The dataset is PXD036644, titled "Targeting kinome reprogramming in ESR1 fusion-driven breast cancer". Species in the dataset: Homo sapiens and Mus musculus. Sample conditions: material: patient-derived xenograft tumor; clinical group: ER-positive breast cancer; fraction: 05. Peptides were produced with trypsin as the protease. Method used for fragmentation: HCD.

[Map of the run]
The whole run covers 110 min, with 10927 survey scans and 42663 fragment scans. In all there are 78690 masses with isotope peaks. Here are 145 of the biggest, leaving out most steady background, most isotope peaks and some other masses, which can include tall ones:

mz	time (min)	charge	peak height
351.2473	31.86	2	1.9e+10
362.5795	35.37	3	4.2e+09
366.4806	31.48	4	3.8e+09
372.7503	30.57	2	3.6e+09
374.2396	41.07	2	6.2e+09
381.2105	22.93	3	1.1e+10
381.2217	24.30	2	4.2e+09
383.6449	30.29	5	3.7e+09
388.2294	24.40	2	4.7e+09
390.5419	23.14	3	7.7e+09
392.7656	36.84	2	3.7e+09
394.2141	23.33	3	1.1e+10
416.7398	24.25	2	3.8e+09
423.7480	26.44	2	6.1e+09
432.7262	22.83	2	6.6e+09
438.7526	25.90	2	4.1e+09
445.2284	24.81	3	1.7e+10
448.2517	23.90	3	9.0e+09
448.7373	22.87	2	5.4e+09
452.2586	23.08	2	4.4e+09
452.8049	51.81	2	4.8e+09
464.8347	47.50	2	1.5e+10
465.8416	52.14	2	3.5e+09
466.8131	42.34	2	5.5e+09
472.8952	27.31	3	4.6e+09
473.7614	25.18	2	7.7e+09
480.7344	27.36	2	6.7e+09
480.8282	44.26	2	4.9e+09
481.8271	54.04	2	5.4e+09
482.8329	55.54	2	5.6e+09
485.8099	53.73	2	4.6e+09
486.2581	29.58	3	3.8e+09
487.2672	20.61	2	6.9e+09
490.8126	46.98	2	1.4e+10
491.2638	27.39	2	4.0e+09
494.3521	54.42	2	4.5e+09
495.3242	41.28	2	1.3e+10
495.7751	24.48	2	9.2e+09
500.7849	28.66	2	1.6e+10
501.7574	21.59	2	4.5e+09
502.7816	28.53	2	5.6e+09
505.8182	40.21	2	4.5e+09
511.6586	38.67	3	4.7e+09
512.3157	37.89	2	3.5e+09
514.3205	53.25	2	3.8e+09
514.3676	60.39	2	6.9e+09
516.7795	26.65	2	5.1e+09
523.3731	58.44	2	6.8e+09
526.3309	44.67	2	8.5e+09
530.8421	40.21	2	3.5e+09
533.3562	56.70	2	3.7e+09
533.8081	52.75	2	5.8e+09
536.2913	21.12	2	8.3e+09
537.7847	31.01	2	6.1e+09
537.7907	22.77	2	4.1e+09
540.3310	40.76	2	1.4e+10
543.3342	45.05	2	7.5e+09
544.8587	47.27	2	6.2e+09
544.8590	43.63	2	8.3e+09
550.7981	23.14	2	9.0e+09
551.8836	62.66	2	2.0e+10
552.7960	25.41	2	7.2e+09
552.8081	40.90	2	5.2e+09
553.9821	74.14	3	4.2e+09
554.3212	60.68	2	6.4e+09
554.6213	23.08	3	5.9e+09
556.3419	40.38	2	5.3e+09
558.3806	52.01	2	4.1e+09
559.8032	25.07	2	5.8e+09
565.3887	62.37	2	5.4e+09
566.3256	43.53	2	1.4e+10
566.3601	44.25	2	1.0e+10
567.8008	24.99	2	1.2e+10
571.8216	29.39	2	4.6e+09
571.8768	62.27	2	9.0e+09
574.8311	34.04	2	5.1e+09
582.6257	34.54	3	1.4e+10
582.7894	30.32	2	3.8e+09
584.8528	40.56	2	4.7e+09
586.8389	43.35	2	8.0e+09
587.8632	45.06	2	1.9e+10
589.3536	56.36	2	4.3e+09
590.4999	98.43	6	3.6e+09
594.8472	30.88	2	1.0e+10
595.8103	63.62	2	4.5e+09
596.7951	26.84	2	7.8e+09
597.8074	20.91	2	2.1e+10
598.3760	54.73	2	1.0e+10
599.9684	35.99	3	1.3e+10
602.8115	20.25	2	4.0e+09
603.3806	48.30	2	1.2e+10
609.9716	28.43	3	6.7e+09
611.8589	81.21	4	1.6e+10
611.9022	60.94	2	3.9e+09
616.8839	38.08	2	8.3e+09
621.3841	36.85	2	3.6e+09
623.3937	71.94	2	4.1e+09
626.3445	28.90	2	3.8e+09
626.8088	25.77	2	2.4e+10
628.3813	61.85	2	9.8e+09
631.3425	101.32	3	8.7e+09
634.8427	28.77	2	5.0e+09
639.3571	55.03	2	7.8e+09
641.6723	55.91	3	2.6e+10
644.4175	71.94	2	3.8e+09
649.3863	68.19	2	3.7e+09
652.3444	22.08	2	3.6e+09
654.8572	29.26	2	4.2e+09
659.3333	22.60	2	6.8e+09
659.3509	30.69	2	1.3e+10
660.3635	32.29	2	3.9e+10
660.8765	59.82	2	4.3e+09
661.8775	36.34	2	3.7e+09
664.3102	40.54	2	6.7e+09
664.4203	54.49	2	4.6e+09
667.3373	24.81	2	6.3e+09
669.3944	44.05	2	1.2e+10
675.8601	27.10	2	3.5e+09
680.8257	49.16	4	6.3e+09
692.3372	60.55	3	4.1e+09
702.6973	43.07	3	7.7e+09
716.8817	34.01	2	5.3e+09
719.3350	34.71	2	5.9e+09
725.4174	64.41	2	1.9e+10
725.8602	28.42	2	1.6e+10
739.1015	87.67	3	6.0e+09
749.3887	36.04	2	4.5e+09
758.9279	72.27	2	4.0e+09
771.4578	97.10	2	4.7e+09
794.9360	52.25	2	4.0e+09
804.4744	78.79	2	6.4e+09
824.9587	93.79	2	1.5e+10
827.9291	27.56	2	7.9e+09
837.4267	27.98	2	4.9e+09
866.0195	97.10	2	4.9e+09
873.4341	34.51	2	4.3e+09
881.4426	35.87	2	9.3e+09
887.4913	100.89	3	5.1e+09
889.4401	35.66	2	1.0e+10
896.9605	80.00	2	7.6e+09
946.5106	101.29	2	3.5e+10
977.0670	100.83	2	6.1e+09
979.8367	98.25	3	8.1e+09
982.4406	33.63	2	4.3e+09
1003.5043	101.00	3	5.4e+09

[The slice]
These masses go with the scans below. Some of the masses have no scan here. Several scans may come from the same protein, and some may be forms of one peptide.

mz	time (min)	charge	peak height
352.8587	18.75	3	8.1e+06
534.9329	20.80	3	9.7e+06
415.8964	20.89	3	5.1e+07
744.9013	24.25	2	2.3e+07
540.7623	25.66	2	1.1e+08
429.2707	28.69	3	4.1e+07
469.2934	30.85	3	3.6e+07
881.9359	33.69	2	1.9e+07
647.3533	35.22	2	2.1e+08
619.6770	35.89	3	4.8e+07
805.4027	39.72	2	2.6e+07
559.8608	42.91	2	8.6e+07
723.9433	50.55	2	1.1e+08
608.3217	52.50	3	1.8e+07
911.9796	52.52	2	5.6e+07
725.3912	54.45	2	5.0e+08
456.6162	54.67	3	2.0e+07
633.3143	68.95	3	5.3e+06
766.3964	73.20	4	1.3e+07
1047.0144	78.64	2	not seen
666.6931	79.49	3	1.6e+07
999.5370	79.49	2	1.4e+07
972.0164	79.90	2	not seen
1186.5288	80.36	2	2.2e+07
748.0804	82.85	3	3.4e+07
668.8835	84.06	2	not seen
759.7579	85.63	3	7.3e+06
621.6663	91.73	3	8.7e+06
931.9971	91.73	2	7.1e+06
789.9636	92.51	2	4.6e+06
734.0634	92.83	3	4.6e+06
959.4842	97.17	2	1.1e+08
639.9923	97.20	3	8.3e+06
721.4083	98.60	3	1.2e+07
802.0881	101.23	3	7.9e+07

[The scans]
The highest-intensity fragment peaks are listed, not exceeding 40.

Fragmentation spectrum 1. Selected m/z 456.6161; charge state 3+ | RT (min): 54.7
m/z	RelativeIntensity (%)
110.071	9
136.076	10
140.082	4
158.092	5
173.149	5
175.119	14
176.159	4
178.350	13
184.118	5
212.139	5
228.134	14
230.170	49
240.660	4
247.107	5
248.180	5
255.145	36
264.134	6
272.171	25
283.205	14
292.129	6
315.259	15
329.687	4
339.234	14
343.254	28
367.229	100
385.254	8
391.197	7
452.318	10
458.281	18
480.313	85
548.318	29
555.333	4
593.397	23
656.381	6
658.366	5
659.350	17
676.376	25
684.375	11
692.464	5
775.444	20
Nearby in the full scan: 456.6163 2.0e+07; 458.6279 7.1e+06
Best candidate: [TMT6plex]-HLIVQYLPR
ID confidence: 0.99
Source protein: Small G protein signaling modulator 3 (SGSM3, Q96HU1)
Marked peaks:
| m/z | ion |
|---|---|
| 110.071 | immonium H |
| 136.076 | immonium Y |
| 158.092 | y1-NH3 |
| 175.119 | y1 |
| 184.118 | b1++ |
| 228.134 | VQ internal |
| 230.170 | whole tag |
| 240.660 | b2++ |
| 255.145 | y2-NH3 |
| 264.134 | QY-CO internal |
| 272.171 | y2 |
| 292.129 | QY internal |
| 339.234 | a1 |
| 367.229 | b1 |
| 385.254 | y3 |
| 391.197 | VQY internal |
| 452.318 | a2 |
| 480.313 | b2 |
| 548.318 | y4 |
| 593.397 | b3 |
| 659.350 | y5-NH3 |
| 676.376 | y5 |
| 692.464 | b4 |
| 775.444 | y6 |

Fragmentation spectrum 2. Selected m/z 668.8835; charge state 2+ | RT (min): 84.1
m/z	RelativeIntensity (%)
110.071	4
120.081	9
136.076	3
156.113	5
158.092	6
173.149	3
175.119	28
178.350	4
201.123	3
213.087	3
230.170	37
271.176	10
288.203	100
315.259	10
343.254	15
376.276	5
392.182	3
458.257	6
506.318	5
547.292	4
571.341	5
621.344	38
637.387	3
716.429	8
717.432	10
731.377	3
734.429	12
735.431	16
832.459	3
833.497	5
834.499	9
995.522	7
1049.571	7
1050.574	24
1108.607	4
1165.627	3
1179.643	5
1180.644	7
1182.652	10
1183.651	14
Best candidate: [TMT6plex]-LYDIVTDLR
ID confidence: 0.99
Source protein: D-2-hydroxyglutarate dehydrogenase, mitochondrial (D2HGDH, Q8N465)
Marked peaks:
| m/z | ion |
|---|---|
| 136.076 | immonium Y |
| 158.092 | y1-NH3 |
| 175.119 | y1 |
| 201.123 | VT internal |
| 230.170 | whole tag |
| 271.176 | y2-NH3 |
| 288.203 | y2 |
| 315.259 | a1 |
| 343.254 | b1 |
| 392.182 | YDI internal |
| 506.318 | b2 |
| 621.344 | b3 |
| 716.429 | y6 |
| 734.429 | b4 |
| 833.497 | b5 |
| 1049.571 | b7 |

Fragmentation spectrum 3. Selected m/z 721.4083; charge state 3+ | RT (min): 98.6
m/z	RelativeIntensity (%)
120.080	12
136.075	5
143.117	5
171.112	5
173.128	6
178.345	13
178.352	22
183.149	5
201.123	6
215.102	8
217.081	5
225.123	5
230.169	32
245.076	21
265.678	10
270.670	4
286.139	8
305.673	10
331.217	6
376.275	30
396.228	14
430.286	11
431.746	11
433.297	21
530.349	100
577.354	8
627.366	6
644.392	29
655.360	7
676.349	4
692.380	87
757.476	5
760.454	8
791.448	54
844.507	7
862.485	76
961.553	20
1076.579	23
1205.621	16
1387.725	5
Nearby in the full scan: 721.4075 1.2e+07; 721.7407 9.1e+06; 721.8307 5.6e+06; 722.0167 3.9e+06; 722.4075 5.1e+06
Best candidate: [TMT6plex]-TVFDVAVDELSLNPGK[TMT6plex]
ID confidence: 0.99
Source protein: Hexokinase-2 (Hk2, O08528, Mus musculus)
Marked peaks:
| m/z | ion |
|---|---|
| 120.080 | immonium F |
| 143.117 | VA-CO internal |
| 171.112 | VA internal |
| 173.128 | LS-CO internal |
| 201.123 | LS internal |
| 215.102 | DV internal |
| 217.081 | DE-CO internal |
| 230.169 | whole tag |
| 245.076 | DE internal |
| 265.678 | y3++ |
| 286.139 | DVA internal |
| 331.217 | b1 |
| 376.275 | y1 |
| 430.286 | b2 |
| 433.297 | y2 |
| 530.349 | y3 |
| 577.354 | b3 |
| 627.366 | y4-NH3 |
| 644.392 | y4 |
| 692.380 | b4 |
| 757.476 | y5 |
| 791.448 | b5 |
| 844.507 | y6 |
| 862.485 | b6 |
| 961.553 | b7 |
| 1076.579 | b8 |
| 1205.621 | b9 |
| 1387.725 | b11-H2O |

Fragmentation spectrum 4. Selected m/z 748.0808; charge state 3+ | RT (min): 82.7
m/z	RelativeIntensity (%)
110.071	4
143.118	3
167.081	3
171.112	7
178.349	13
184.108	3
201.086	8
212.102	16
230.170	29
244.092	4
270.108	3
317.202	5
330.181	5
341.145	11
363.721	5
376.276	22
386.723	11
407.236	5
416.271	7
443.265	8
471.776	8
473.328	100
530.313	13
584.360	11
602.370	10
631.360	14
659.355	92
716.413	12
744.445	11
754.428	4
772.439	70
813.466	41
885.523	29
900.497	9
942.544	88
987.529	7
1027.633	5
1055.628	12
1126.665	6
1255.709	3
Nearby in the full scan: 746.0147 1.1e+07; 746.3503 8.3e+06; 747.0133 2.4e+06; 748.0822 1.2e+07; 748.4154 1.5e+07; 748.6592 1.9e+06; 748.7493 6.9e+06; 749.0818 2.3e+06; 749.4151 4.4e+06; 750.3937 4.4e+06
Best candidate: [TMT6plex]-SVNEILGLAESSPNEPK[TMT6plex]
ID confidence: 0.99
Source protein: Caspase activity and apoptosis inhibitor 1 (CAAP1, Q9H8G2)
Marked peaks:
| m/z | ion |
|---|---|
| 143.118 | LG-CO internal |
| 171.112 | LG internal |
| 184.108 | PN-CO internal |
| 201.086 | AE internal |
| 212.102 | PN internal |
| 230.170 | whole tag |
| 244.092 | NE internal |
| 317.202 | b1 |
| 341.145 | PNE internal |
| 376.276 | y1 |
| 407.236 | y5++ |
| 416.271 | b2 |
| 473.328 | y2 |
| 530.313 | b3 |
| 584.360 | y3-H2O |
| 602.370 | y3 |
| 631.360 | a4 |
| 659.355 | b4 |
| 716.413 | y4 |
| 744.445 | a5 |
| 754.428 | b5-H2O |
| 772.439 | b5 |
| 813.466 | y5 |
| 885.523 | b6 |
| 900.497 | y6 |
| 942.544 | b7 |
| 987.529 | y7 |
| 1027.633 | a8 |
| 1055.628 | b8 |
| 1126.665 | b9 |
| 1255.709 | b10 |

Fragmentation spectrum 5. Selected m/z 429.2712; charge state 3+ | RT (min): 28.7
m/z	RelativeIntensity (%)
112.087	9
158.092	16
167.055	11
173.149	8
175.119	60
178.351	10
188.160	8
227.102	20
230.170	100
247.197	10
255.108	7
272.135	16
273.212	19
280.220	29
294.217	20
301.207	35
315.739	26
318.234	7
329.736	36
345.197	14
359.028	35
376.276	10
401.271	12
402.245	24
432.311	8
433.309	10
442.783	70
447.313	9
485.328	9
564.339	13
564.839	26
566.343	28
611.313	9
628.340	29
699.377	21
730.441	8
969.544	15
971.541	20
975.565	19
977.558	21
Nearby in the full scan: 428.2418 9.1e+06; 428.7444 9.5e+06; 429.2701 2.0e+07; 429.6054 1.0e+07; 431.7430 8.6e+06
Best candidate: [TMT6plex]-K[TMT6plex]APEINR
ID confidence: 0.98
Source protein: Leucine carboxyl methyltransferase 1 (LCMT1, Q9UIC8)
Marked peaks:
| m/z | ion |
|---|---|
| 112.087 | immonium R-NH3 |
| 158.092 | y1-NH3 |
| 175.119 | y1 |
| 230.170 | whole tag |
| 272.135 | y2-NH3 |
| 294.217 | b1++ |
| 329.736 | b2++ |
| 402.245 | y3 |
| 442.783 | b4++ |
| 611.313 | y5-NH3 |
| 628.340 | y5 |
| 699.377 | y6 |

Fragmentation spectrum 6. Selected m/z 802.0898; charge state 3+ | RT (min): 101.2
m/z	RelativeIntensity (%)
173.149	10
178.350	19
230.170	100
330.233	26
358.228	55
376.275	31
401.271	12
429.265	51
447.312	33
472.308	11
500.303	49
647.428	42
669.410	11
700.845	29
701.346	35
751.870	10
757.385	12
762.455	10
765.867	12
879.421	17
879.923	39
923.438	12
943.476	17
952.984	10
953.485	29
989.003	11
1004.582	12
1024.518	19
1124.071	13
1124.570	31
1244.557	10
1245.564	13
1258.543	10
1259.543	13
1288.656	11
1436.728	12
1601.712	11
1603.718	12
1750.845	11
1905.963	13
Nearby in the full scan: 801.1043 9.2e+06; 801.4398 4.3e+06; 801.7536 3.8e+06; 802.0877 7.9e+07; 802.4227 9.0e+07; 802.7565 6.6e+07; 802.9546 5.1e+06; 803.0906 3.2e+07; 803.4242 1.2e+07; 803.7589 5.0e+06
Best candidate: [TMT6plex]-QAAPC[Carbamidomethyl]VLFFDELDSIAK[TMT6plex] with a sodium ion in place of a proton (+21.982 Da) (unlocalised)
ID confidence: 0.90
Source protein: Transitional endoplasmic reticulum ATPase (VCP, P55072)
Marked peaks:
| m/z | ion |
|---|---|
| 230.170 | whole tag |
| 330.233 | a1 |
| 358.228 | b1 |
| 376.275 | y1 |
| 401.271 | a2 |
| 429.265 | b2 |
| 447.312 | y2 |
| 472.308 | a3 |
| 500.303 | b3 |
| 647.428 | y4 |
| 757.385 | b5 |
| 762.455 | y5 |
| 952.984 | y14++ |
| 1004.582 | y7 |
| 1124.570 | y8-NH3 |
| 1288.656 | y9 |

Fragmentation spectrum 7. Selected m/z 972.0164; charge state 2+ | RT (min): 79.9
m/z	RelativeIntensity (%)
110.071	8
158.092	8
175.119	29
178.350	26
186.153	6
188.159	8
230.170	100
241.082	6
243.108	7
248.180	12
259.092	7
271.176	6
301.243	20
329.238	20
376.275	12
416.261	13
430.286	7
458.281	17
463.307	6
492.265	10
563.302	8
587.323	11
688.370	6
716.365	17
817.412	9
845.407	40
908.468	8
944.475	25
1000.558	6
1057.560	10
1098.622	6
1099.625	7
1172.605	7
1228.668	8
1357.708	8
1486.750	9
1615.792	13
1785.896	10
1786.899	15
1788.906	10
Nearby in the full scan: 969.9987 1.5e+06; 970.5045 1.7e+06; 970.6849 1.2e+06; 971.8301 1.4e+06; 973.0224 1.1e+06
Best candidate: [TMT6plex]-VEEEEVLNQVEQLR
ID confidence: 0.99
Source protein: Telomerase-binding protein EST1A (SMG6, Q86US8)
Marked peaks:
| m/z | ion |
|---|---|
| 158.092 | y1-NH3 |
| 175.119 | y1 |
| 230.170 | whole tag |
| 241.082 | EE-H2O internal |
| 243.108 | NQ internal |
| 259.092 | EE internal |
| 271.176 | y2-NH3 |
| 301.243 | a1 |
| 329.238 | b1 |
| 416.261 | y3 |
| 430.286 | a2 |
| 458.281 | b2 |
| 587.323 | b3 |
| 688.370 | a4 |
| 716.365 | b4 |
| 817.412 | a5 |
| 845.407 | b5 |
| 944.475 | b6 |
| 1057.560 | b7 |
| 1098.622 | y9 |
| 1099.625 | y9 M+1 |

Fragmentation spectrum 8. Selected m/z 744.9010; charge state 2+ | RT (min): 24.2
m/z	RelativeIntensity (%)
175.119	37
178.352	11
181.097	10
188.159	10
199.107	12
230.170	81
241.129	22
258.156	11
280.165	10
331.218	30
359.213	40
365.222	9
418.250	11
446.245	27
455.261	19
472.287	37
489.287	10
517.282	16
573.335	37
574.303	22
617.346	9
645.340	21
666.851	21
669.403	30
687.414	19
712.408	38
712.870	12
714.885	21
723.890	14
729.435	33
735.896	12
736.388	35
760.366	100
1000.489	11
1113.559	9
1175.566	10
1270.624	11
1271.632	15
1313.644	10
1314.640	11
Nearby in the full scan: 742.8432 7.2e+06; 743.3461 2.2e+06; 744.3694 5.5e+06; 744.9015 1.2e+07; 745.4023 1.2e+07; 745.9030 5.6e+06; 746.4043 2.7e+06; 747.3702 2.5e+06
Best candidate: [TMT6plex]-ESAGADTRPTVR
ID confidence: 0.99
Source protein: NADH dehydrogenase [ubiquinone] iron-sulfur protein 3, mitochondrial (NDUFS3, O75489)
Marked peaks:
| m/z | ion |
|---|---|
| 175.119 | y1 |
| 181.097 | PT-H2O internal |
| 199.107 | PT internal |
| 230.170 | whole tag |
| 258.156 | TR internal |
| 331.218 | a1 |
| 359.213 | b1 |
| 365.222 | y6++ |
| 418.250 | a2 |
| 446.245 | b2 |
| 455.261 | y4-NH3 |
| 472.287 | y4 |
| 489.287 | a3 |
| 517.282 | b3 |
| 574.303 | b4 |
| 617.346 | a5 |
| 645.340 | b5 |
| 712.408 | y6-NH3 |
| 729.435 | y6 |
| 735.896 | precursor-H2O++ |
| 736.388 | precursor-NH3++ |
| 760.366 | b6 |
| 1000.489 | b8-NH3 |
| 1113.559 | y11-NH3 |

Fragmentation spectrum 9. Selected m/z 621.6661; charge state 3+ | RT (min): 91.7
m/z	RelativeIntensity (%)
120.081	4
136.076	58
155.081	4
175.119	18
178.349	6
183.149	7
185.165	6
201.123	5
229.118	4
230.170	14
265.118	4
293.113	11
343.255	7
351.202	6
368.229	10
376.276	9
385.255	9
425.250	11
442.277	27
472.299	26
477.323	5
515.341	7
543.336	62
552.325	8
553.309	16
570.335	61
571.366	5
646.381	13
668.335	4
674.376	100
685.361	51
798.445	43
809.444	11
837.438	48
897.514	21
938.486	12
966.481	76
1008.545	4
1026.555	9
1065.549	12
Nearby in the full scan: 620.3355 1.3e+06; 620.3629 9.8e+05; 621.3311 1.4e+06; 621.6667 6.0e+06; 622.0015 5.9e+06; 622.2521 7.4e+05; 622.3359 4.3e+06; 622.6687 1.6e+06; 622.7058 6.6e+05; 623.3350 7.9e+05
Best candidate: [TMT6plex]-LEAMYEVIDQGPIR
ID confidence: 0.99
Source protein: Coiled-coil domain-containing protein 80 (CCDC80, Q76M96)
Marked peaks:
| m/z | ion |
|---|---|
| 136.076 | immonium Y |
| 155.081 | GP internal |
| 175.119 | y1 |
| 201.123 | EV-CO internal |
| 229.118 | EV internal |
| 230.170 | whole tag |
| 265.118 | YE-CO internal |
| 293.113 | YE internal |
| 343.255 | b1 |
| 368.229 | y3-NH3 |
| 385.255 | y3 |
| 425.250 | y4-NH3 |
| 442.277 | y4 |
| 472.299 | b2 |
| 515.341 | a3 |
| 543.336 | b3 |
| 553.309 | y5-NH3 |
| 570.335 | y5 |
| 646.381 | a4 |
| 668.335 | y6-NH3 |
| 674.376 | b4 |
| 685.361 | y6 |
| 798.445 | y7 |
| 809.444 | a5 |
| 837.438 | b5 |
| 897.514 | y8 |
| 938.486 | a6 |
| 966.481 | b6 |
| 1008.545 | y9-H2O |
| 1026.555 | y9 |
| 1065.549 | b7 |

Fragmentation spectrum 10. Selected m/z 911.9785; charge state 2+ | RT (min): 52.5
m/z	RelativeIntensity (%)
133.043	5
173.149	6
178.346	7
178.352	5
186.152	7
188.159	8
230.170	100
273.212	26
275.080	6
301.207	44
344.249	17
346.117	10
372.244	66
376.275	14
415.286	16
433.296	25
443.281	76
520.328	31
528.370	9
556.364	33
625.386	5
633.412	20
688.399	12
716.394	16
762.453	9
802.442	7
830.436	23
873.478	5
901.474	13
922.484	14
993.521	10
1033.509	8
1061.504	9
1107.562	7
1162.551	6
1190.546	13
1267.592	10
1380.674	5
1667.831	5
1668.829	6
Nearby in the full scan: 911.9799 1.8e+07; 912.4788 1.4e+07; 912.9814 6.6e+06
Best candidate: [TMT6plex]-AAALC[Carbamidomethyl]NAC[Carbamidomethyl]ELSGK[TMT6plex]
ID confidence: 0.99
Source protein: Trafficking protein particle complex subunit 11 (TRAPPC11, Q7Z392)
Marked peaks:
| m/z | ion |
|---|---|
| 133.043 | immonium C(cam) |
| 230.170 | whole tag |
| 273.212 | a1 |
| 275.080 | C[Carbamidomethyl]N internal |
| 301.207 | b1 |
| 344.249 | a2 |
| 346.117 | C[Carbamidomethyl]NA internal |
| 372.244 | b2 |
| 376.275 | y1 |
| 415.286 | a3 |
| 433.296 | y2 |
| 443.281 | b3 |
| 520.328 | y3 |
| 528.370 | a4 |
| 556.364 | b4 |
| 633.412 | y4 |
| 688.399 | a5 |
| 716.394 | b5 |
| 762.453 | y5 |
| 802.442 | a6 |
| 830.436 | b6 |
| 873.478 | a7 |
| 901.474 | b7 |
| 922.484 | y6 |
| 993.521 | y7 |
| 1033.509 | a8 |
| 1061.504 | b8 |
| 1107.562 | y8 |
| 1162.551 | a9 |
| 1190.546 | b9 |
| 1267.592 | y9 |
| 1380.674 | y10 |

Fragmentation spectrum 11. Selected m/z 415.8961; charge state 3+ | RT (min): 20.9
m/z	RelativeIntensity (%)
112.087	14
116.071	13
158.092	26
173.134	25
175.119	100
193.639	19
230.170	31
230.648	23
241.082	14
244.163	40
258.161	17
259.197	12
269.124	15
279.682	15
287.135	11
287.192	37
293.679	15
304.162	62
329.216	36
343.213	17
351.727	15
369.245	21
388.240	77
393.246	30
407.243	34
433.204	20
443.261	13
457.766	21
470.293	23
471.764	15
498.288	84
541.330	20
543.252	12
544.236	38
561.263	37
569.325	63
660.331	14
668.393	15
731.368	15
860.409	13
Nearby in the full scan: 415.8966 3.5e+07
Best candidate: [TMT6plex]-REAVQEER
ID confidence: 0.99
Source protein: Retinoic acid receptor RXR-beta (RXRB, P28702) (or a close relative)
Marked peaks:
| m/z | ion |
|---|---|
| 112.087 | immonium R-NH3 |
| 158.092 | y1-NH3 |
| 175.119 | y1 |
| 193.639 | b1++ |
| 230.170 | whole tag |
| 258.161 | b2++ |
| 287.135 | y2-NH3 |
| 293.679 | b3++ |
| 304.162 | y2 |
| 343.213 | b4++ |
| 407.243 | b5++ |
| 433.204 | y3 |
| 471.764 | b6++ |
| 498.288 | b2-NH3 |
| 543.252 | y4-H2O |
| 544.236 | y4-NH3 |
| 561.263 | y4 |
| 569.325 | b3-NH3 |
| 660.331 | y5 |
| 668.393 | b4-NH3 |
| 731.368 | y6 |
| 860.409 | y7 |

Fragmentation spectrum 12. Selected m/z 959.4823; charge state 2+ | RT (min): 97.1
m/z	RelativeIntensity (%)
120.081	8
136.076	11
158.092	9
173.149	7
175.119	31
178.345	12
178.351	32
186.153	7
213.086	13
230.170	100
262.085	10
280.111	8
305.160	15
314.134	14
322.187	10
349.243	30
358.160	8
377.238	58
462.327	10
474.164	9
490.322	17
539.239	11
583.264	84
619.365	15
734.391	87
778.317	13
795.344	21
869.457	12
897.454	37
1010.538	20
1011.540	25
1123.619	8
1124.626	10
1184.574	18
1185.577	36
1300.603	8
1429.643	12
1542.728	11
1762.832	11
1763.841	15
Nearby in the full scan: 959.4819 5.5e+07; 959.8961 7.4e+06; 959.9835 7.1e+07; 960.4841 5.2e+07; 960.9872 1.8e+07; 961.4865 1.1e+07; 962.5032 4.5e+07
Best candidate: [TMT6plex]-FIEDYLLPDTC[Carbamidomethyl]FR
ID confidence: 0.99
Source protein: 2'-5'-oligoadenylate synthase 1 (OAS1, P00973)
Marked peaks:
| m/z | ion |
|---|---|
| 120.081 | immonium F |
| 136.076 | immonium Y |
| 158.092 | y1-NH3 |
| 175.119 | y1 |
| 213.086 | PD internal |
| 230.170 | whole tag |
| 262.085 | TC[Carbamidomethyl] internal |
| 305.160 | y2-NH3 |
| 314.134 | PDT internal |
| 322.187 | y2 |
| 349.243 | a1 |
| 358.160 | IED internal |
| 377.238 | b1 |
| 462.327 | a2 |
| 474.164 | PDTC[Carbamidomethyl] internal |
| 490.322 | b2 |
| 583.264 | y4 |
| 619.365 | b3 |
| 734.391 | b4 |
| 778.317 | y6-NH3 |
| 795.344 | y6 |
| 869.457 | a5 |
| 897.454 | b5 |
| 1010.538 | b6 |
| 1011.540 | b6 M+1 |
| 1123.619 | b7 |
| 1124.626 | b7 M+1 |
| 1184.574 | y9 |

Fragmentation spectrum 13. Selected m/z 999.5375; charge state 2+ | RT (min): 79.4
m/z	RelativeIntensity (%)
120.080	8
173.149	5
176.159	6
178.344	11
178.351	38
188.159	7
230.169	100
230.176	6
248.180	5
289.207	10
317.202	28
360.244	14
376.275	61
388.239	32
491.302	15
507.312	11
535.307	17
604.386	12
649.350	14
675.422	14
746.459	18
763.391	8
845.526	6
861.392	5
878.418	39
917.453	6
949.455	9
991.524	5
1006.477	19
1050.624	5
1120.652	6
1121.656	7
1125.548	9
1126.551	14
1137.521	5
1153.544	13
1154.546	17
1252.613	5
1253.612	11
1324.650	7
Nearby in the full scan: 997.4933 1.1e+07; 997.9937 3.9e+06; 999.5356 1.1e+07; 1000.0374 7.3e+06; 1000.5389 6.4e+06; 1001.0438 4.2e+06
Best candidate: [TMT6plex]-SAFNNDAGFVAALDK[TMT6plex]
ID confidence: 0.99
Source protein: Cullin-1 (CUL1, Q13616)
Marked peaks:
| m/z | ion |
|---|---|
| 120.080 | immonium F |
| 230.169 | whole tag |
| 289.207 | a1 |
| 317.202 | b1 |
| 360.244 | a2 |
| 376.275 | y1 |
| 388.239 | b2 |
| 491.302 | y2 |
| 507.312 | a3 |
| 535.307 | b3 |
| 604.386 | y3 |
| 649.350 | b4 |
| 675.422 | y4 |
| 746.459 | y5 |
| 763.391 | b5 |
| 845.526 | y6 |
| 861.392 | b6-NH3 |
| 878.418 | b6 |
| 949.455 | b7 |
| 1006.477 | b8 |
| 1120.652 | y9 |
| 1121.656 | y9 M+1 |
| 1125.548 | a9 |
| 1153.544 | b9 |
| 1154.546 | b9 M+1 |
| 1252.613 | b10 |

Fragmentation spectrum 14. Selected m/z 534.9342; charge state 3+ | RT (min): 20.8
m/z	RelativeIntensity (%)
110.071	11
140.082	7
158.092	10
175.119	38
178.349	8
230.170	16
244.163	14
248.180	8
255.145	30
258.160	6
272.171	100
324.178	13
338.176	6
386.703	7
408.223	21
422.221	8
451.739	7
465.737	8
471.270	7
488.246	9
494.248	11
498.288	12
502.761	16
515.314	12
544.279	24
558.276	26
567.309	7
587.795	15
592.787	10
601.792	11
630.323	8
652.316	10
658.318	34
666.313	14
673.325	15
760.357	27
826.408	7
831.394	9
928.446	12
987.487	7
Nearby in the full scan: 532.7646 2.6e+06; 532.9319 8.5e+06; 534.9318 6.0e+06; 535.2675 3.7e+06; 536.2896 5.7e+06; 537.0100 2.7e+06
Best candidate: [TMT6plex]-REC[Carbamidomethyl]PASGQSEPR
ID confidence: 0.99
Source protein: Trimethylguanosine synthase (TGS1, Q96RS0)
Marked peaks:
| m/z | ion |
|---|---|
| 158.092 | y1-NH3 |
| 175.119 | y1 |
| 230.170 | whole tag |
| 255.145 | y2-NH3 |
| 258.160 | b2++ |
| 272.171 | y2 |
| 338.176 | b3++ |
| 386.703 | b4++ |
| 422.221 | b5++ |
| 465.737 | b6++ |
| 488.246 | y4 |
| 494.248 | b7++ |
| 498.288 | b2-NH3 |
| 515.314 | b2 |
| 558.276 | b8++ |
| 592.787 | b9-H2O++ |
| 601.792 | b9++ |
| 658.318 | b3-NH3 |
| 666.313 | b10++ |
| 673.325 | y6 |
| 760.357 | y7 |
| 826.408 | b5-NH3 |
| 831.394 | y8 |
| 928.446 | y9 |
| 987.487 | b7 |

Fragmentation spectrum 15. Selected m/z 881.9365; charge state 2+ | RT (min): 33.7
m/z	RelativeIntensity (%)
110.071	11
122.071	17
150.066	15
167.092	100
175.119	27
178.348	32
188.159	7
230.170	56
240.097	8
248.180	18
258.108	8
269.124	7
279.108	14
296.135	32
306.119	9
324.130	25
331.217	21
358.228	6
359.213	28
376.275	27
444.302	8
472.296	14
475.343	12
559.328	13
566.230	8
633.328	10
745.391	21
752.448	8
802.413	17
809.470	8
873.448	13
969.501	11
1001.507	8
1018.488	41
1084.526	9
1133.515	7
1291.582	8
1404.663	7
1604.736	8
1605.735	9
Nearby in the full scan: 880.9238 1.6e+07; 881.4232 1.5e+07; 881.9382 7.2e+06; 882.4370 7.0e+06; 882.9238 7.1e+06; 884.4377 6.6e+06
Best candidate: [TMT6plex]-ELSADGAQEATGTQR
ID confidence: 0.99
Source protein: Ubiquitin carboxyl-terminal hydrolase 8 (Usp8, Q80U87, Mus musculus)
Marked peaks:
| m/z | ion |
|---|---|
| 175.119 | y1 |
| 230.170 | whole tag |
| 331.217 | a1 |
| 359.213 | b1 |
| 444.302 | a2 |
| 472.296 | b2 |
| 559.328 | b3 |
| 633.328 | y6 |
| 745.391 | b5 |
| 802.413 | b6 |
| 873.448 | b7 |
| 1001.507 | b8 |
| 1018.488 | y10 |
| 1133.515 | y11 |
| 1291.582 | y13 |
| 1404.663 | y14 |

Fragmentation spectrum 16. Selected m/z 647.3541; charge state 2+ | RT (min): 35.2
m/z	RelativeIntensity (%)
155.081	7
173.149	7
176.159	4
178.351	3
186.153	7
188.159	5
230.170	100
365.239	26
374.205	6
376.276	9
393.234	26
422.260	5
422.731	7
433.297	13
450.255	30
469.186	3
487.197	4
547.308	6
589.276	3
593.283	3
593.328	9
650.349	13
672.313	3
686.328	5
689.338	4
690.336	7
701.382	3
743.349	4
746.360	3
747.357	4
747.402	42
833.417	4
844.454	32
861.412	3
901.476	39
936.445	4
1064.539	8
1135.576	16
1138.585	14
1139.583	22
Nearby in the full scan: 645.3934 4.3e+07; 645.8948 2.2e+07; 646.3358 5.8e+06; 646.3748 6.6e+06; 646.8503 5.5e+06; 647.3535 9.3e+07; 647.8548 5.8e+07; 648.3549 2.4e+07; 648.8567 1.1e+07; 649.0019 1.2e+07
Best candidate: [TMT6plex]-YGPPGC[Carbamidomethyl]GK[TMT6plex]
ID confidence: 0.99
Source protein: Transitional endoplasmic reticulum ATPase (VCP, P55072) (or a close relative)
Marked peaks:
| m/z | ion |
|---|---|
| 155.081 | GP internal |
| 230.170 | whole tag |
| 365.239 | a1 |
| 374.205 | y5++ |
| 376.276 | y1 |
| 393.234 | b1 |
| 422.260 | a2 |
| 422.731 | y6++ |
| 433.297 | y2 |
| 450.255 | b2 |
| 469.186 | PPGC[Carbamidomethyl]G internal |
| 547.308 | b3 |
| 593.328 | y3 |
| 650.349 | y4 |
| 701.382 | b5 |
| 747.402 | y5 |
| 833.417 | a6 |
| 844.454 | y6 |
| 861.412 | b6 |
| 901.476 | y7 |

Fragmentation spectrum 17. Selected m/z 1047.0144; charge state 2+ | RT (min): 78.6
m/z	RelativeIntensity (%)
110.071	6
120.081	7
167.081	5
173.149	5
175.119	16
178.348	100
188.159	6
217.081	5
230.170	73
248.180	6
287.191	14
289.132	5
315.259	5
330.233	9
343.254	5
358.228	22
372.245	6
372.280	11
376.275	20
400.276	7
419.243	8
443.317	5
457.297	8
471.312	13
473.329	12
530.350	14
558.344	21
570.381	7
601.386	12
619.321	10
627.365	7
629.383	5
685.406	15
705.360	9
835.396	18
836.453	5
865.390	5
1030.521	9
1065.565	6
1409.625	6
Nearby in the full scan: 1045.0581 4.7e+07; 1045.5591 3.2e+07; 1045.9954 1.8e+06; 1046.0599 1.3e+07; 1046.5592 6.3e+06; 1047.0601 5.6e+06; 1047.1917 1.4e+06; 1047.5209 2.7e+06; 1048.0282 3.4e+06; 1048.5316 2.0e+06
Best candidate: [TMT6plex]-GIGLDESELDSEAELMR
ID confidence: 0.99
Source protein: Trimethylguanosine synthase (TGS1, Q96RS0)
Marked peaks:
| m/z | ion |
|---|---|
| 175.119 | y1 |
| 230.170 | whole tag |
| 287.191 | b1 |
| 289.132 | y2-NH3 |
| 372.280 | a2 |
| 400.276 | b2 |
| 419.243 | y3 |
| 457.297 | b3 |
| 570.381 | b4 |
| 619.321 | y5 |
| 685.406 | b5 |
| 835.396 | y7 |
| 1030.521 | b8 |

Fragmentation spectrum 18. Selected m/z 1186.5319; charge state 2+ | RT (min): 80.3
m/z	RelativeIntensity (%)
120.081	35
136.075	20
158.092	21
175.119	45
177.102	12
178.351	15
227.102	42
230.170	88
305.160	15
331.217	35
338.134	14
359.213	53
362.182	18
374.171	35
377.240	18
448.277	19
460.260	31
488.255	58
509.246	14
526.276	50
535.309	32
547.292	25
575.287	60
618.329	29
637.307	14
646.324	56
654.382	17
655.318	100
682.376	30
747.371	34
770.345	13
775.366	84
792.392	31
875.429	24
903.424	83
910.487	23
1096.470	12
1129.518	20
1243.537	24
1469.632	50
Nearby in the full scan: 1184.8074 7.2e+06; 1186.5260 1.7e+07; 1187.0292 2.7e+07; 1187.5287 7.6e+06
Best candidate: [TMT6plex]-EESAEQPEFYYDEFGFR
ID confidence: 0.99
Source protein: Small G protein signaling modulator 3 (SGSM3, Q96HU1)
Marked peaks:
| m/z | ion |
|---|---|
| 120.081 | immonium F |
| 136.075 | immonium Y |
| 158.092 | y1-NH3 |
| 175.119 | y1 |
| 227.102 | PE internal |
| 230.170 | whole tag |
| 305.160 | y2-NH3 |
| 331.217 | a1 |
| 359.213 | b1 |
| 362.182 | y3-NH3 |
| 374.171 | PEF internal |
| 460.260 | a2 |
| 488.255 | b2 |
| 509.246 | y4-NH3 |
| 526.276 | y4 |
| 547.292 | a3 |
| 575.287 | b3 |
| 618.329 | a4 |
| 637.307 | y5-H2O |
| 646.324 | b4 |
| 655.318 | y5 |
| 747.371 | a5 |
| 770.345 | y6 |
| 775.366 | b5 |
| 875.429 | a6 |
| 903.424 | b6 |
| 1096.470 | y8 |
| 1129.518 | b8 |
| 1243.537 | y9 |
| 1469.632 | y11 |

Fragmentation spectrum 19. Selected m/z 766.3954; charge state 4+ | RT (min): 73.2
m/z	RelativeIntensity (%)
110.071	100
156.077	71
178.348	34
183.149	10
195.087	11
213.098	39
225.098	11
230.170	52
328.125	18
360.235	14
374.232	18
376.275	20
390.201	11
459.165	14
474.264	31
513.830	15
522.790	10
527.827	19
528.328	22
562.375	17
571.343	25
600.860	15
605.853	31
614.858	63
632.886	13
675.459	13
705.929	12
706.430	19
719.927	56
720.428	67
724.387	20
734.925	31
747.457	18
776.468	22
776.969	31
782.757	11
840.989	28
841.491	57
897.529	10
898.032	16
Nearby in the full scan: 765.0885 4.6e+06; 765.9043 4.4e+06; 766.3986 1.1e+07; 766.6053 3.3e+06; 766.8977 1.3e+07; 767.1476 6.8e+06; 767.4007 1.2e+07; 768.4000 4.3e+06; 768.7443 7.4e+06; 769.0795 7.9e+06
Best candidate: [TMT6plex]-C[Carbamidomethyl]K[TMT6plex]PPLSSPILELHSEDTLQMDGH
ID confidence: 0.99
Source protein: Leucine carboxyl methyltransferase 1 (LCMT1, Q9UIC8)
Marked peaks:
| m/z | ion |
|---|---|
| 110.071 | immonium H |
| 156.077 | y1 |
| 195.087 | y2-H2O |
| 213.098 | y2 |
| 225.098 | HS internal |
| 230.170 | whole tag |
| 328.125 | y3 |
| 374.232 | b2++ |
| 390.201 | b1 |
| 459.165 | y4 |
| 527.827 | b5++ |
| 528.328 | b5++ M+1 |
| 571.343 | b6++ |
| 605.853 | b7-H2O++ |
| 614.858 | b7++ |
| 719.927 | b9++ |
| 720.428 | b9++ M+1 |
| 747.457 | b2 |
| 776.468 | b10++ |
| 776.969 | b10++ M+1 |
| 840.989 | b11++ |
| 841.491 | b11++ M+1 |
| 897.529 | b12++ |
| 898.032 | b12++ M+1 |

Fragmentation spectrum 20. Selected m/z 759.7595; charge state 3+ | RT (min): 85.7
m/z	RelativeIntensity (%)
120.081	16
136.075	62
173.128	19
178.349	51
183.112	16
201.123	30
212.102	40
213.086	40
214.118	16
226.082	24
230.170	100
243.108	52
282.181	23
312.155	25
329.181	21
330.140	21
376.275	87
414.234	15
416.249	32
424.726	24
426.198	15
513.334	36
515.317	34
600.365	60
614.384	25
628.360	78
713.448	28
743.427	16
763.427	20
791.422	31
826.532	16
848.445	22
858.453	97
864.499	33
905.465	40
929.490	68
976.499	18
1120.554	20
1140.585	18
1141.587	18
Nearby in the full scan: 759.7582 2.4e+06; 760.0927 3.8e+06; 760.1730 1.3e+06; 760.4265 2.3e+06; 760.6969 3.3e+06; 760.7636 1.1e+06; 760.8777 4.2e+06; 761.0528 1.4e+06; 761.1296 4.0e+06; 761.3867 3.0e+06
Best candidate: [TMT6plex]-WVVEDAPNPDVLLSHK[TMT6plex]
ID confidence: 0.99
Source protein: Protein Niban 1 (NIBAN1, Q9BZQ8)
Marked peaks:
| m/z | ion |
|---|---|
| 230.170 | whole tag |
| 312.155 | PDV internal |
| 376.275 | y1 |
| 416.249 | b1 |
| 426.198 | NPDV internal |
| 513.334 | y2 |
| 515.317 | b2 |
| 600.365 | y3 |
| 614.384 | b3 |
| 713.448 | y4 |
| 743.427 | b4 |
| 826.532 | y5 |
| 858.453 | b5 |
| 929.490 | b6 |
| 1140.585 | b8 |
| 1141.587 | b8 M+1 |

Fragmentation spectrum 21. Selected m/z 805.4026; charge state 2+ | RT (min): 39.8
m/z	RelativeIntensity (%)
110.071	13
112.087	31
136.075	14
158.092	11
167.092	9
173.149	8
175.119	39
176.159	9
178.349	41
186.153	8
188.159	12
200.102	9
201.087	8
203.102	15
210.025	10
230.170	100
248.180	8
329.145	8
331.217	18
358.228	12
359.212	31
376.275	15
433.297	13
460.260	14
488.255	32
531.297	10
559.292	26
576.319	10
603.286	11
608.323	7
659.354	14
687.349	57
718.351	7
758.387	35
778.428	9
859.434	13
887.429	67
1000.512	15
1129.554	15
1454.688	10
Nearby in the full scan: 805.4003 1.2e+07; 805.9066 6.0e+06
Best candidate: [TMT6plex]-QYSVAFC[Carbamidomethyl]NHVR
ID confidence: 0.75
Other candidates: [TMT6plex]-EEELREYQER (confidence 0.05); none of these (confidence 0.20)
Source protein: Protein Niban 1 (NIBAN1, Q9BZQ8), if the peptide is right
Marked peaks, taking the likeliest candidate:
| m/z | ion |
|---|---|
| 110.071 | immonium H |
| 112.087 | immonium R-NH3 |
| 136.075 | immonium Y |
| 158.092 | y1-NH3 |
| 175.119 | y1 |
| 230.170 | whole tag |
| 358.228 | b1 |
| 608.323 | b3 |
| 718.351 | b10++ |
| 778.428 | b5 |

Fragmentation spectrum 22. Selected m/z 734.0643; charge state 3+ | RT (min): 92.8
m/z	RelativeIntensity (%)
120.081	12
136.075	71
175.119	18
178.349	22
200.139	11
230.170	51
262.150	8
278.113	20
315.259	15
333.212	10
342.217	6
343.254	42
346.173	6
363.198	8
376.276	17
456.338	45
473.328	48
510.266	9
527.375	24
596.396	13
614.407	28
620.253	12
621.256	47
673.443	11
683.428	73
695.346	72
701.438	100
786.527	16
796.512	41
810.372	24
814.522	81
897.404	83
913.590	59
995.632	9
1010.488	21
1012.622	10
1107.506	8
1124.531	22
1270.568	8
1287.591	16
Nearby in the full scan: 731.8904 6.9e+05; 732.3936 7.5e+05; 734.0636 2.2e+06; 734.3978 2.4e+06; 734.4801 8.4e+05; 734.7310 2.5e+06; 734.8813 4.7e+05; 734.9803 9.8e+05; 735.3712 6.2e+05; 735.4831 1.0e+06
Best candidate: [TMT6plex]-ILASSLVYNISDGQFTSR
ID confidence: 0.99
Source protein: Isoform 5 of Probable E3 ubiquitin-protein ligase HECTD4 (HECTD4, Q9Y4D8-5)
Marked peaks:
| m/z | ion |
|---|---|
| 120.081 | immonium F |
| 136.075 | immonium Y |
| 175.119 | y1 |
| 230.170 | whole tag |
| 262.150 | y2 |
| 278.113 | YN internal |
| 315.259 | a1 |
| 343.254 | b1 |
| 346.173 | y3-NH3 |
| 363.198 | y3 |
| 456.338 | b2 |
| 510.266 | y4 |
| 527.375 | b3 |
| 596.396 | b4-H2O |
| 614.407 | b4 |
| 673.443 | a5 |
| 683.428 | b5-H2O |
| 695.346 | y6 |
| 701.438 | b5 |
| 786.527 | a6 |
| 796.512 | b6-H2O |
| 810.372 | y7 |
| 814.522 | b6 |
| 897.404 | y8 |
| 913.590 | b7 |
| 1010.488 | y9 |
| 1107.506 | y10-NH3 |
| 1124.531 | y10 |
| 1270.568 | y11-NH3 |
| 1287.591 | y11 |

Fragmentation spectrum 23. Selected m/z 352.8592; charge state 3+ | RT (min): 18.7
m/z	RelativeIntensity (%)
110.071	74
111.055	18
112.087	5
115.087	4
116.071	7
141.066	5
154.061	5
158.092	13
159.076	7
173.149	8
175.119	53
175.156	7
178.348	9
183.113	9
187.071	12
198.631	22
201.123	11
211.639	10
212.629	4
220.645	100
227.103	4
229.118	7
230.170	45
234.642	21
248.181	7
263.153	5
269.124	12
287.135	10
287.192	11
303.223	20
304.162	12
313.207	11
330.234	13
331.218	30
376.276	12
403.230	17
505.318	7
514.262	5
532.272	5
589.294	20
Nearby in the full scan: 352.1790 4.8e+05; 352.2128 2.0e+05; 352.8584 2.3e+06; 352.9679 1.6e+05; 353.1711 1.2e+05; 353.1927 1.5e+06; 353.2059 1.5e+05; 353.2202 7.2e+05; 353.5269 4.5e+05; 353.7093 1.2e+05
Best candidate: [TMT6plex]-THGEVER
ID confidence: 0.99
Source protein: Transitional endoplasmic reticulum ATPase (VCP, P55072)
Marked peaks:
| m/z | ion |
|---|---|
| 110.071 | immonium H |
| 112.087 | immonium R-NH3 |
| 158.092 | y1-NH3 |
| 159.076 | GE-CO internal |
| 175.119 | y1 |
| 187.071 | GE internal |
| 201.123 | EV-CO internal |
| 229.118 | EV internal |
| 230.170 | whole tag |
| 234.642 | b2++ |
| 263.153 | b3++ |
| 287.135 | y2-NH3 |
| 303.223 | a1 |
| 304.162 | y2 |
| 331.218 | b1 |
| 403.230 | y3 |
| 514.262 | y4-H2O |
| 532.272 | y4 |
| 589.294 | y5 |

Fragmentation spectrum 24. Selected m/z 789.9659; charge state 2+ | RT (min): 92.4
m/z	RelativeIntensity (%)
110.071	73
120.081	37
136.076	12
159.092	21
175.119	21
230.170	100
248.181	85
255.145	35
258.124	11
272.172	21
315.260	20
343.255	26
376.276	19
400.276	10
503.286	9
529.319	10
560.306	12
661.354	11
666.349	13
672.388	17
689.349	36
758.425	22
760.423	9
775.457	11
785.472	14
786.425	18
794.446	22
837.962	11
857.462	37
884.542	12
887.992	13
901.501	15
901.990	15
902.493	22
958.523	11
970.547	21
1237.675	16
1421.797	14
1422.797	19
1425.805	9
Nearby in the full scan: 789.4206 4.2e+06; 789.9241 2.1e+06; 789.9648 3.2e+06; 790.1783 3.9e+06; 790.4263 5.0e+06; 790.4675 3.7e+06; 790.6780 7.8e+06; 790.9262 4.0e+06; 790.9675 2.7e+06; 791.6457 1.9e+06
Best candidate: [TMT6plex]-ITNNIVYFLPR
ID confidence: 0.99
Source protein: Trimethylguanosine synthase (TGS1, Q96RS0)
Marked peaks:
| m/z | ion |
|---|---|
| 120.081 | immonium F |
| 136.076 | immonium Y |
| 175.119 | y1 |
| 230.170 | whole tag |
| 255.145 | y2-NH3 |
| 272.172 | y2 |
| 315.260 | a1 |
| 343.255 | b1 |
| 672.388 | b4 |
| 785.472 | b5 |
| 884.542 | b6 |

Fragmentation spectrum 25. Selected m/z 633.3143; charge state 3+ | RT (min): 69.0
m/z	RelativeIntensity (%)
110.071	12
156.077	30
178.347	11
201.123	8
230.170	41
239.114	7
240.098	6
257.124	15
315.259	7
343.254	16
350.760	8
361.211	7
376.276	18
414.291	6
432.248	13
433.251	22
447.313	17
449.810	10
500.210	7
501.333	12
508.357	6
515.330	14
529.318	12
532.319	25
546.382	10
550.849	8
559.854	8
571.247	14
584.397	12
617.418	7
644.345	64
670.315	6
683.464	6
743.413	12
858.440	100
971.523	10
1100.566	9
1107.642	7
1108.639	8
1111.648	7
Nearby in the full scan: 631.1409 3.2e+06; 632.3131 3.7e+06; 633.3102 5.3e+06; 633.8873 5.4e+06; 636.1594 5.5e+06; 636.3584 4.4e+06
Best candidate: [TMT6plex]-LADDVDLEQVANETH
ID confidence: 0.99
Source protein: Transitional endoplasmic reticulum ATPase (VCP, P55072)
Marked peaks:
| m/z | ion |
|---|---|
| 110.071 | immonium H |
| 156.077 | y1 |
| 230.170 | whole tag |
| 239.114 | y2-H2O |
| 257.124 | y2 |
| 315.259 | a1 |
| 343.254 | b1 |
| 414.291 | b2 |
| 500.210 | y4 |
| 529.318 | b3 |
| 571.247 | y5 |
| 644.345 | b4 |
| 670.315 | y6 |
| 743.413 | b5 |
| 858.440 | b6 |
| 971.523 | b7 |
| 1100.566 | b8 |

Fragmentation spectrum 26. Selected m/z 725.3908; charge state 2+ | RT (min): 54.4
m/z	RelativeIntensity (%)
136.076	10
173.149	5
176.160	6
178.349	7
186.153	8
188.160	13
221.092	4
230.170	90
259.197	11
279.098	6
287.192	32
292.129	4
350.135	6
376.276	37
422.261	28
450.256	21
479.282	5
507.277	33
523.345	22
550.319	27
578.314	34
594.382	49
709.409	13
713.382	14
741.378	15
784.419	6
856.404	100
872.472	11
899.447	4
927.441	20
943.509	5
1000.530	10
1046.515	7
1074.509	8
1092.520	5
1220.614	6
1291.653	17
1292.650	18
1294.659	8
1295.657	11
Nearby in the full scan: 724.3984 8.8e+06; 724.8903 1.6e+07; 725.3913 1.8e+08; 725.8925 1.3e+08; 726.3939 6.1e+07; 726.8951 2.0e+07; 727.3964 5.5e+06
Best candidate: [TMT6plex]-GYGAYDAFK[TMT6plex]
ID confidence: 0.99
Source protein: Eukaryotic translation initiation factor 2 subunit 1 (EIF2S1, P05198)
Marked peaks:
| m/z | ion |
|---|---|
| 136.076 | immonium Y |
| 221.092 | YG internal |
| 230.170 | whole tag |
| 259.197 | a1 |
| 279.098 | YD internal |
| 287.192 | b1 |
| 292.129 | YGA internal |
| 350.135 | AYD internal |
| 376.276 | y1 |
| 422.261 | a2 |
| 450.256 | b2 |
| 479.282 | a3 |
| 507.277 | b3 |
| 523.345 | y2 |
| 550.319 | a4 |
| 578.314 | b4 |
| 594.382 | y3 |
| 709.409 | y4 |
| 713.382 | a5 |
| 741.378 | b5 |
| 856.404 | b6 |
| 872.472 | y5 |
| 899.447 | a7 |
| 927.441 | b7 |
| 943.509 | y6 |
| 1000.530 | y7 |
| 1046.515 | a8 |
| 1074.509 | b8 |

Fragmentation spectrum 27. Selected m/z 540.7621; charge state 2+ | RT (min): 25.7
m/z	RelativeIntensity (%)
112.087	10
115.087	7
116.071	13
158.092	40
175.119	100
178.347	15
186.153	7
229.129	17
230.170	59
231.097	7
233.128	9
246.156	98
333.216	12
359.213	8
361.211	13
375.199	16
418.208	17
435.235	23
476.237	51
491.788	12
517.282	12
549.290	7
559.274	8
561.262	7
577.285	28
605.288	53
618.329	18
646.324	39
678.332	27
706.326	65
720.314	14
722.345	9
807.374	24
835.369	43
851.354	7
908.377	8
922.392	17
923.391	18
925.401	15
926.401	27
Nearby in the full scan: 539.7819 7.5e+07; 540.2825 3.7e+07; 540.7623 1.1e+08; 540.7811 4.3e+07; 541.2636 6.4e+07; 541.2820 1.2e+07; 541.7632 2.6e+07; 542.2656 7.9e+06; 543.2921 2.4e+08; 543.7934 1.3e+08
Best candidate: [TMT6plex]-MDTEEAR
ID confidence: 0.99
Source protein: RNA-binding protein PNO1 (PNO1, Q9NRX1)
Marked peaks:
| m/z | ion |
|---|---|
| 112.087 | immonium R-NH3 |
| 158.092 | y1-NH3 |
| 175.119 | y1 |
| 229.129 | y2-NH3 |
| 230.170 | whole tag |
| 231.097 | TE internal |
| 246.156 | y2 |
| 333.216 | a1 |
| 361.211 | b1 |
| 375.199 | y3 |
| 476.237 | b2 |
| 549.290 | a3 |
| 559.274 | b3-H2O |
| 577.285 | b3 |
| 605.288 | y5 |
| 678.332 | a4 |
| 706.326 | b4 |
| 720.314 | y6 |
| 807.374 | a5 |
| 835.369 | b5 |

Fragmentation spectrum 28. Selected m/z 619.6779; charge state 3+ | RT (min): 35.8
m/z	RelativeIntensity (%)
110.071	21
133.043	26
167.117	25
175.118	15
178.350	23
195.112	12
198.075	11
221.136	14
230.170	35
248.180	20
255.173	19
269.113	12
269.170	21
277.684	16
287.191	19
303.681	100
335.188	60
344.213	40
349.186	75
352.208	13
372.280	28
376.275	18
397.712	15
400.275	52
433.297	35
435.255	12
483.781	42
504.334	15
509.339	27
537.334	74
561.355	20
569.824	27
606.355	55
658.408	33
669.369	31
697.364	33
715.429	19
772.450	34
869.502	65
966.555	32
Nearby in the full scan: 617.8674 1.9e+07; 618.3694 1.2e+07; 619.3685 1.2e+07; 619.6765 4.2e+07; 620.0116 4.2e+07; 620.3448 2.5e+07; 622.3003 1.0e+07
Best candidate: [TMT6plex]-GLHC[Carbamidomethyl]PPPPGGPGAGK[TMT6plex]
ID confidence: 0.99
Source protein: Retinoic acid receptor RXR-beta (RXRB, P28702)
Marked peaks:
| m/z | ion |
|---|---|
| 110.071 | immonium H |
| 133.043 | immonium C(cam) |
| 167.117 | PP-CO internal |
| 195.112 | PP internal |
| 230.170 | whole tag |
| 269.170 | b3++ |
| 287.191 | b1 |
| 349.186 | b4++ |
| 372.280 | a2 |
| 376.275 | y1 |
| 397.712 | b5++ |
| 400.275 | b2 |
| 433.297 | y2 |
| 435.255 | y8++ |
| 483.781 | y9++ |
| 504.334 | y3 |
| 509.339 | a3 |
| 537.334 | b3 |
| 561.355 | y4 |
| 658.408 | y5 |
| 669.369 | a4 |
| 697.364 | b4 |
| 715.429 | y6 |
| 772.450 | y7 |
| 869.502 | y8 |
| 966.555 | y9 |

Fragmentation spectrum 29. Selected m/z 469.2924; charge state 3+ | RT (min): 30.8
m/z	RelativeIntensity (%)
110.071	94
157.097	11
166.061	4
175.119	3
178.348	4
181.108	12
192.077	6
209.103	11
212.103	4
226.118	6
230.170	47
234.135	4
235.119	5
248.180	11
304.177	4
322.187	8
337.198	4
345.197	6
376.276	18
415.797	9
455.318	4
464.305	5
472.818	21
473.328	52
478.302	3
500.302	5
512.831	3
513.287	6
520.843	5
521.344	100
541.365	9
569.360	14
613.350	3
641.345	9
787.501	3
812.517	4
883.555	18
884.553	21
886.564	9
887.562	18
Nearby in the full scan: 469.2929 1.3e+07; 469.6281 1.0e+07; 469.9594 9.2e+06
Best candidate: no peptide assigned

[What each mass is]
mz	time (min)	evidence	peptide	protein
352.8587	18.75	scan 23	[TMT6plex]-THGEVER	VCP
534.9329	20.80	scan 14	[TMT6plex]-REC[Carbamidomethyl]PASGQSEPR	TGS1
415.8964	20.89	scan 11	[TMT6plex]-REAVQEER	RXRB (or a close relative)
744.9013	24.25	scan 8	[TMT6plex]-ESAGADTRPTVR	NDUFS3
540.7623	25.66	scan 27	[TMT6plex]-MDTEEAR	PNO1
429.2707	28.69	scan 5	[TMT6plex]-K[TMT6plex]APEINR	LCMT1
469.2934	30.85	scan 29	no label	-
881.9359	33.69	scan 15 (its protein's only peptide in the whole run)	[TMT6plex]-ELSADGAQEATGTQR	Usp8 (rests on one peptide)
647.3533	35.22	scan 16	[TMT6plex]-YGPPGC[Carbamidomethyl]GK[TMT6plex]	VCP (or a close relative)
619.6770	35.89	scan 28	[TMT6plex]-GLHC[Carbamidomethyl]PPPPGGPGAGK[TMT6plex]	RXRB
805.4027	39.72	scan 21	[TMT6plex]-QYSVAFC[Carbamidomethyl]NHVR (uncertain)	NIBAN1, if the peptide is right
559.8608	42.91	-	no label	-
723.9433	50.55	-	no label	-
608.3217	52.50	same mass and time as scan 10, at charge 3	[TMT6plex]-AAALC[Carbamidomethyl]NAC[Carbamidomethyl]ELSGK[TMT6plex]	TRAPPC11
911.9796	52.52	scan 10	[TMT6plex]-AAALC[Carbamidomethyl]NAC[Carbamidomethyl]ELSGK[TMT6plex]	TRAPPC11
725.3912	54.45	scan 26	[TMT6plex]-GYGAYDAFK[TMT6plex]	EIF2S1
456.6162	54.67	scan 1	[TMT6plex]-HLIVQYLPR	SGSM3
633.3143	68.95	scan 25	[TMT6plex]-LADDVDLEQVANETH	VCP
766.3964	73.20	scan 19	[TMT6plex]-C[Carbamidomethyl]K[TMT6plex]PPLSSPILELHSEDTLQMDGH	LCMT1
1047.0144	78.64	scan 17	[TMT6plex]-GIGLDESELDSEAELMR	TGS1
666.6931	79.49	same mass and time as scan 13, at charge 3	[TMT6plex]-SAFNNDAGFVAALDK[TMT6plex]	CUL1
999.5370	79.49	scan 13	[TMT6plex]-SAFNNDAGFVAALDK[TMT6plex]	CUL1
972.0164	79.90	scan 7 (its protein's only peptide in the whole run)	[TMT6plex]-VEEEEVLNQVEQLR	SMG6 (rests on one peptide)
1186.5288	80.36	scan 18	[TMT6plex]-EESAEQPEFYYDEFGFR	SGSM3
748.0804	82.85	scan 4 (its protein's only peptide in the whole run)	[TMT6plex]-SVNEILGLAESSPNEPK[TMT6plex]	CAAP1 (rests on one peptide)
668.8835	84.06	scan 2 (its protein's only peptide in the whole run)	[TMT6plex]-LYDIVTDLR	D2HGDH (rests on one peptide)
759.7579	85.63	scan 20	[TMT6plex]-WVVEDAPNPDVLLSHK[TMT6plex]	NIBAN1
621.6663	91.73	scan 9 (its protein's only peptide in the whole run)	[TMT6plex]-LEAMYEVIDQGPIR	CCDC80 (rests on one peptide)
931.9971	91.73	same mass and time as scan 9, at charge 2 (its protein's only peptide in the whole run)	[TMT6plex]-LEAMYEVIDQGPIR	CCDC80 (rests on one peptide)
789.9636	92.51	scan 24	[TMT6plex]-ITNNIVYFLPR	TGS1
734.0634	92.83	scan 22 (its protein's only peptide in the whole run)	[TMT6plex]-ILASSLVYNISDGQFTSR	HECTD4 (rests on one peptide)
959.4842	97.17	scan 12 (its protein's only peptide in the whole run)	[TMT6plex]-FIEDYLLPDTC[Carbamidomethyl]FR	OAS1 (rests on one peptide)
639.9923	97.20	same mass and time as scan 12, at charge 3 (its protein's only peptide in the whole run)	[TMT6plex]-FIEDYLLPDTC[Carbamidomethyl]FR	OAS1 (rests on one peptide)
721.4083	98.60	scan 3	[TMT6plex]-TVFDVAVDELSLNPGK[TMT6plex]	Hk2
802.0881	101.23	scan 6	[TMT6plex]-QAAPC[Carbamidomethyl]VLFFDELDSIAK[TMT6plex] with a sodium ion in place of a proton (+21.982 Da); the site is not settled	VCP

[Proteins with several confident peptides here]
- Scans 1 and 18: 2 peptides of Small G protein signaling modulator 3 (SGSM3, Q96HU1). These scans cover residues 32-48 and 253-261 of its 749 residues.
- Scans 5 and 19: 2 peptides of Leucine carboxyl methyltransferase 1 (LCMT1, Q9UIC8). These scans cover residues 62-68 and 136-158 of its 334 residues.
- Scans 6, 16, 23 and 25: 4 peptides of Transitional endoplasmic reticulum ATPase (VCP, P55072). These scans cover residues 316-322, 390-404, 517-524 and 568-584 of its 806 residues. 1 of the peptides could also come from a close relative.
- Scans 11 and 28: 2 peptides of Retinoic acid receptor RXR-beta (RXRB, P28702). These scans cover residues 188-202 and 272-279 of its 533 residues. 1 of the peptides could also come from a close relative.
- Scans 14, 17 and 24: 3 peptides of Trimethylguanosine synthase (TGS1, Q96RS0). These scans cover residues 79-95, 355-366 and 797-807 of its 853 residues.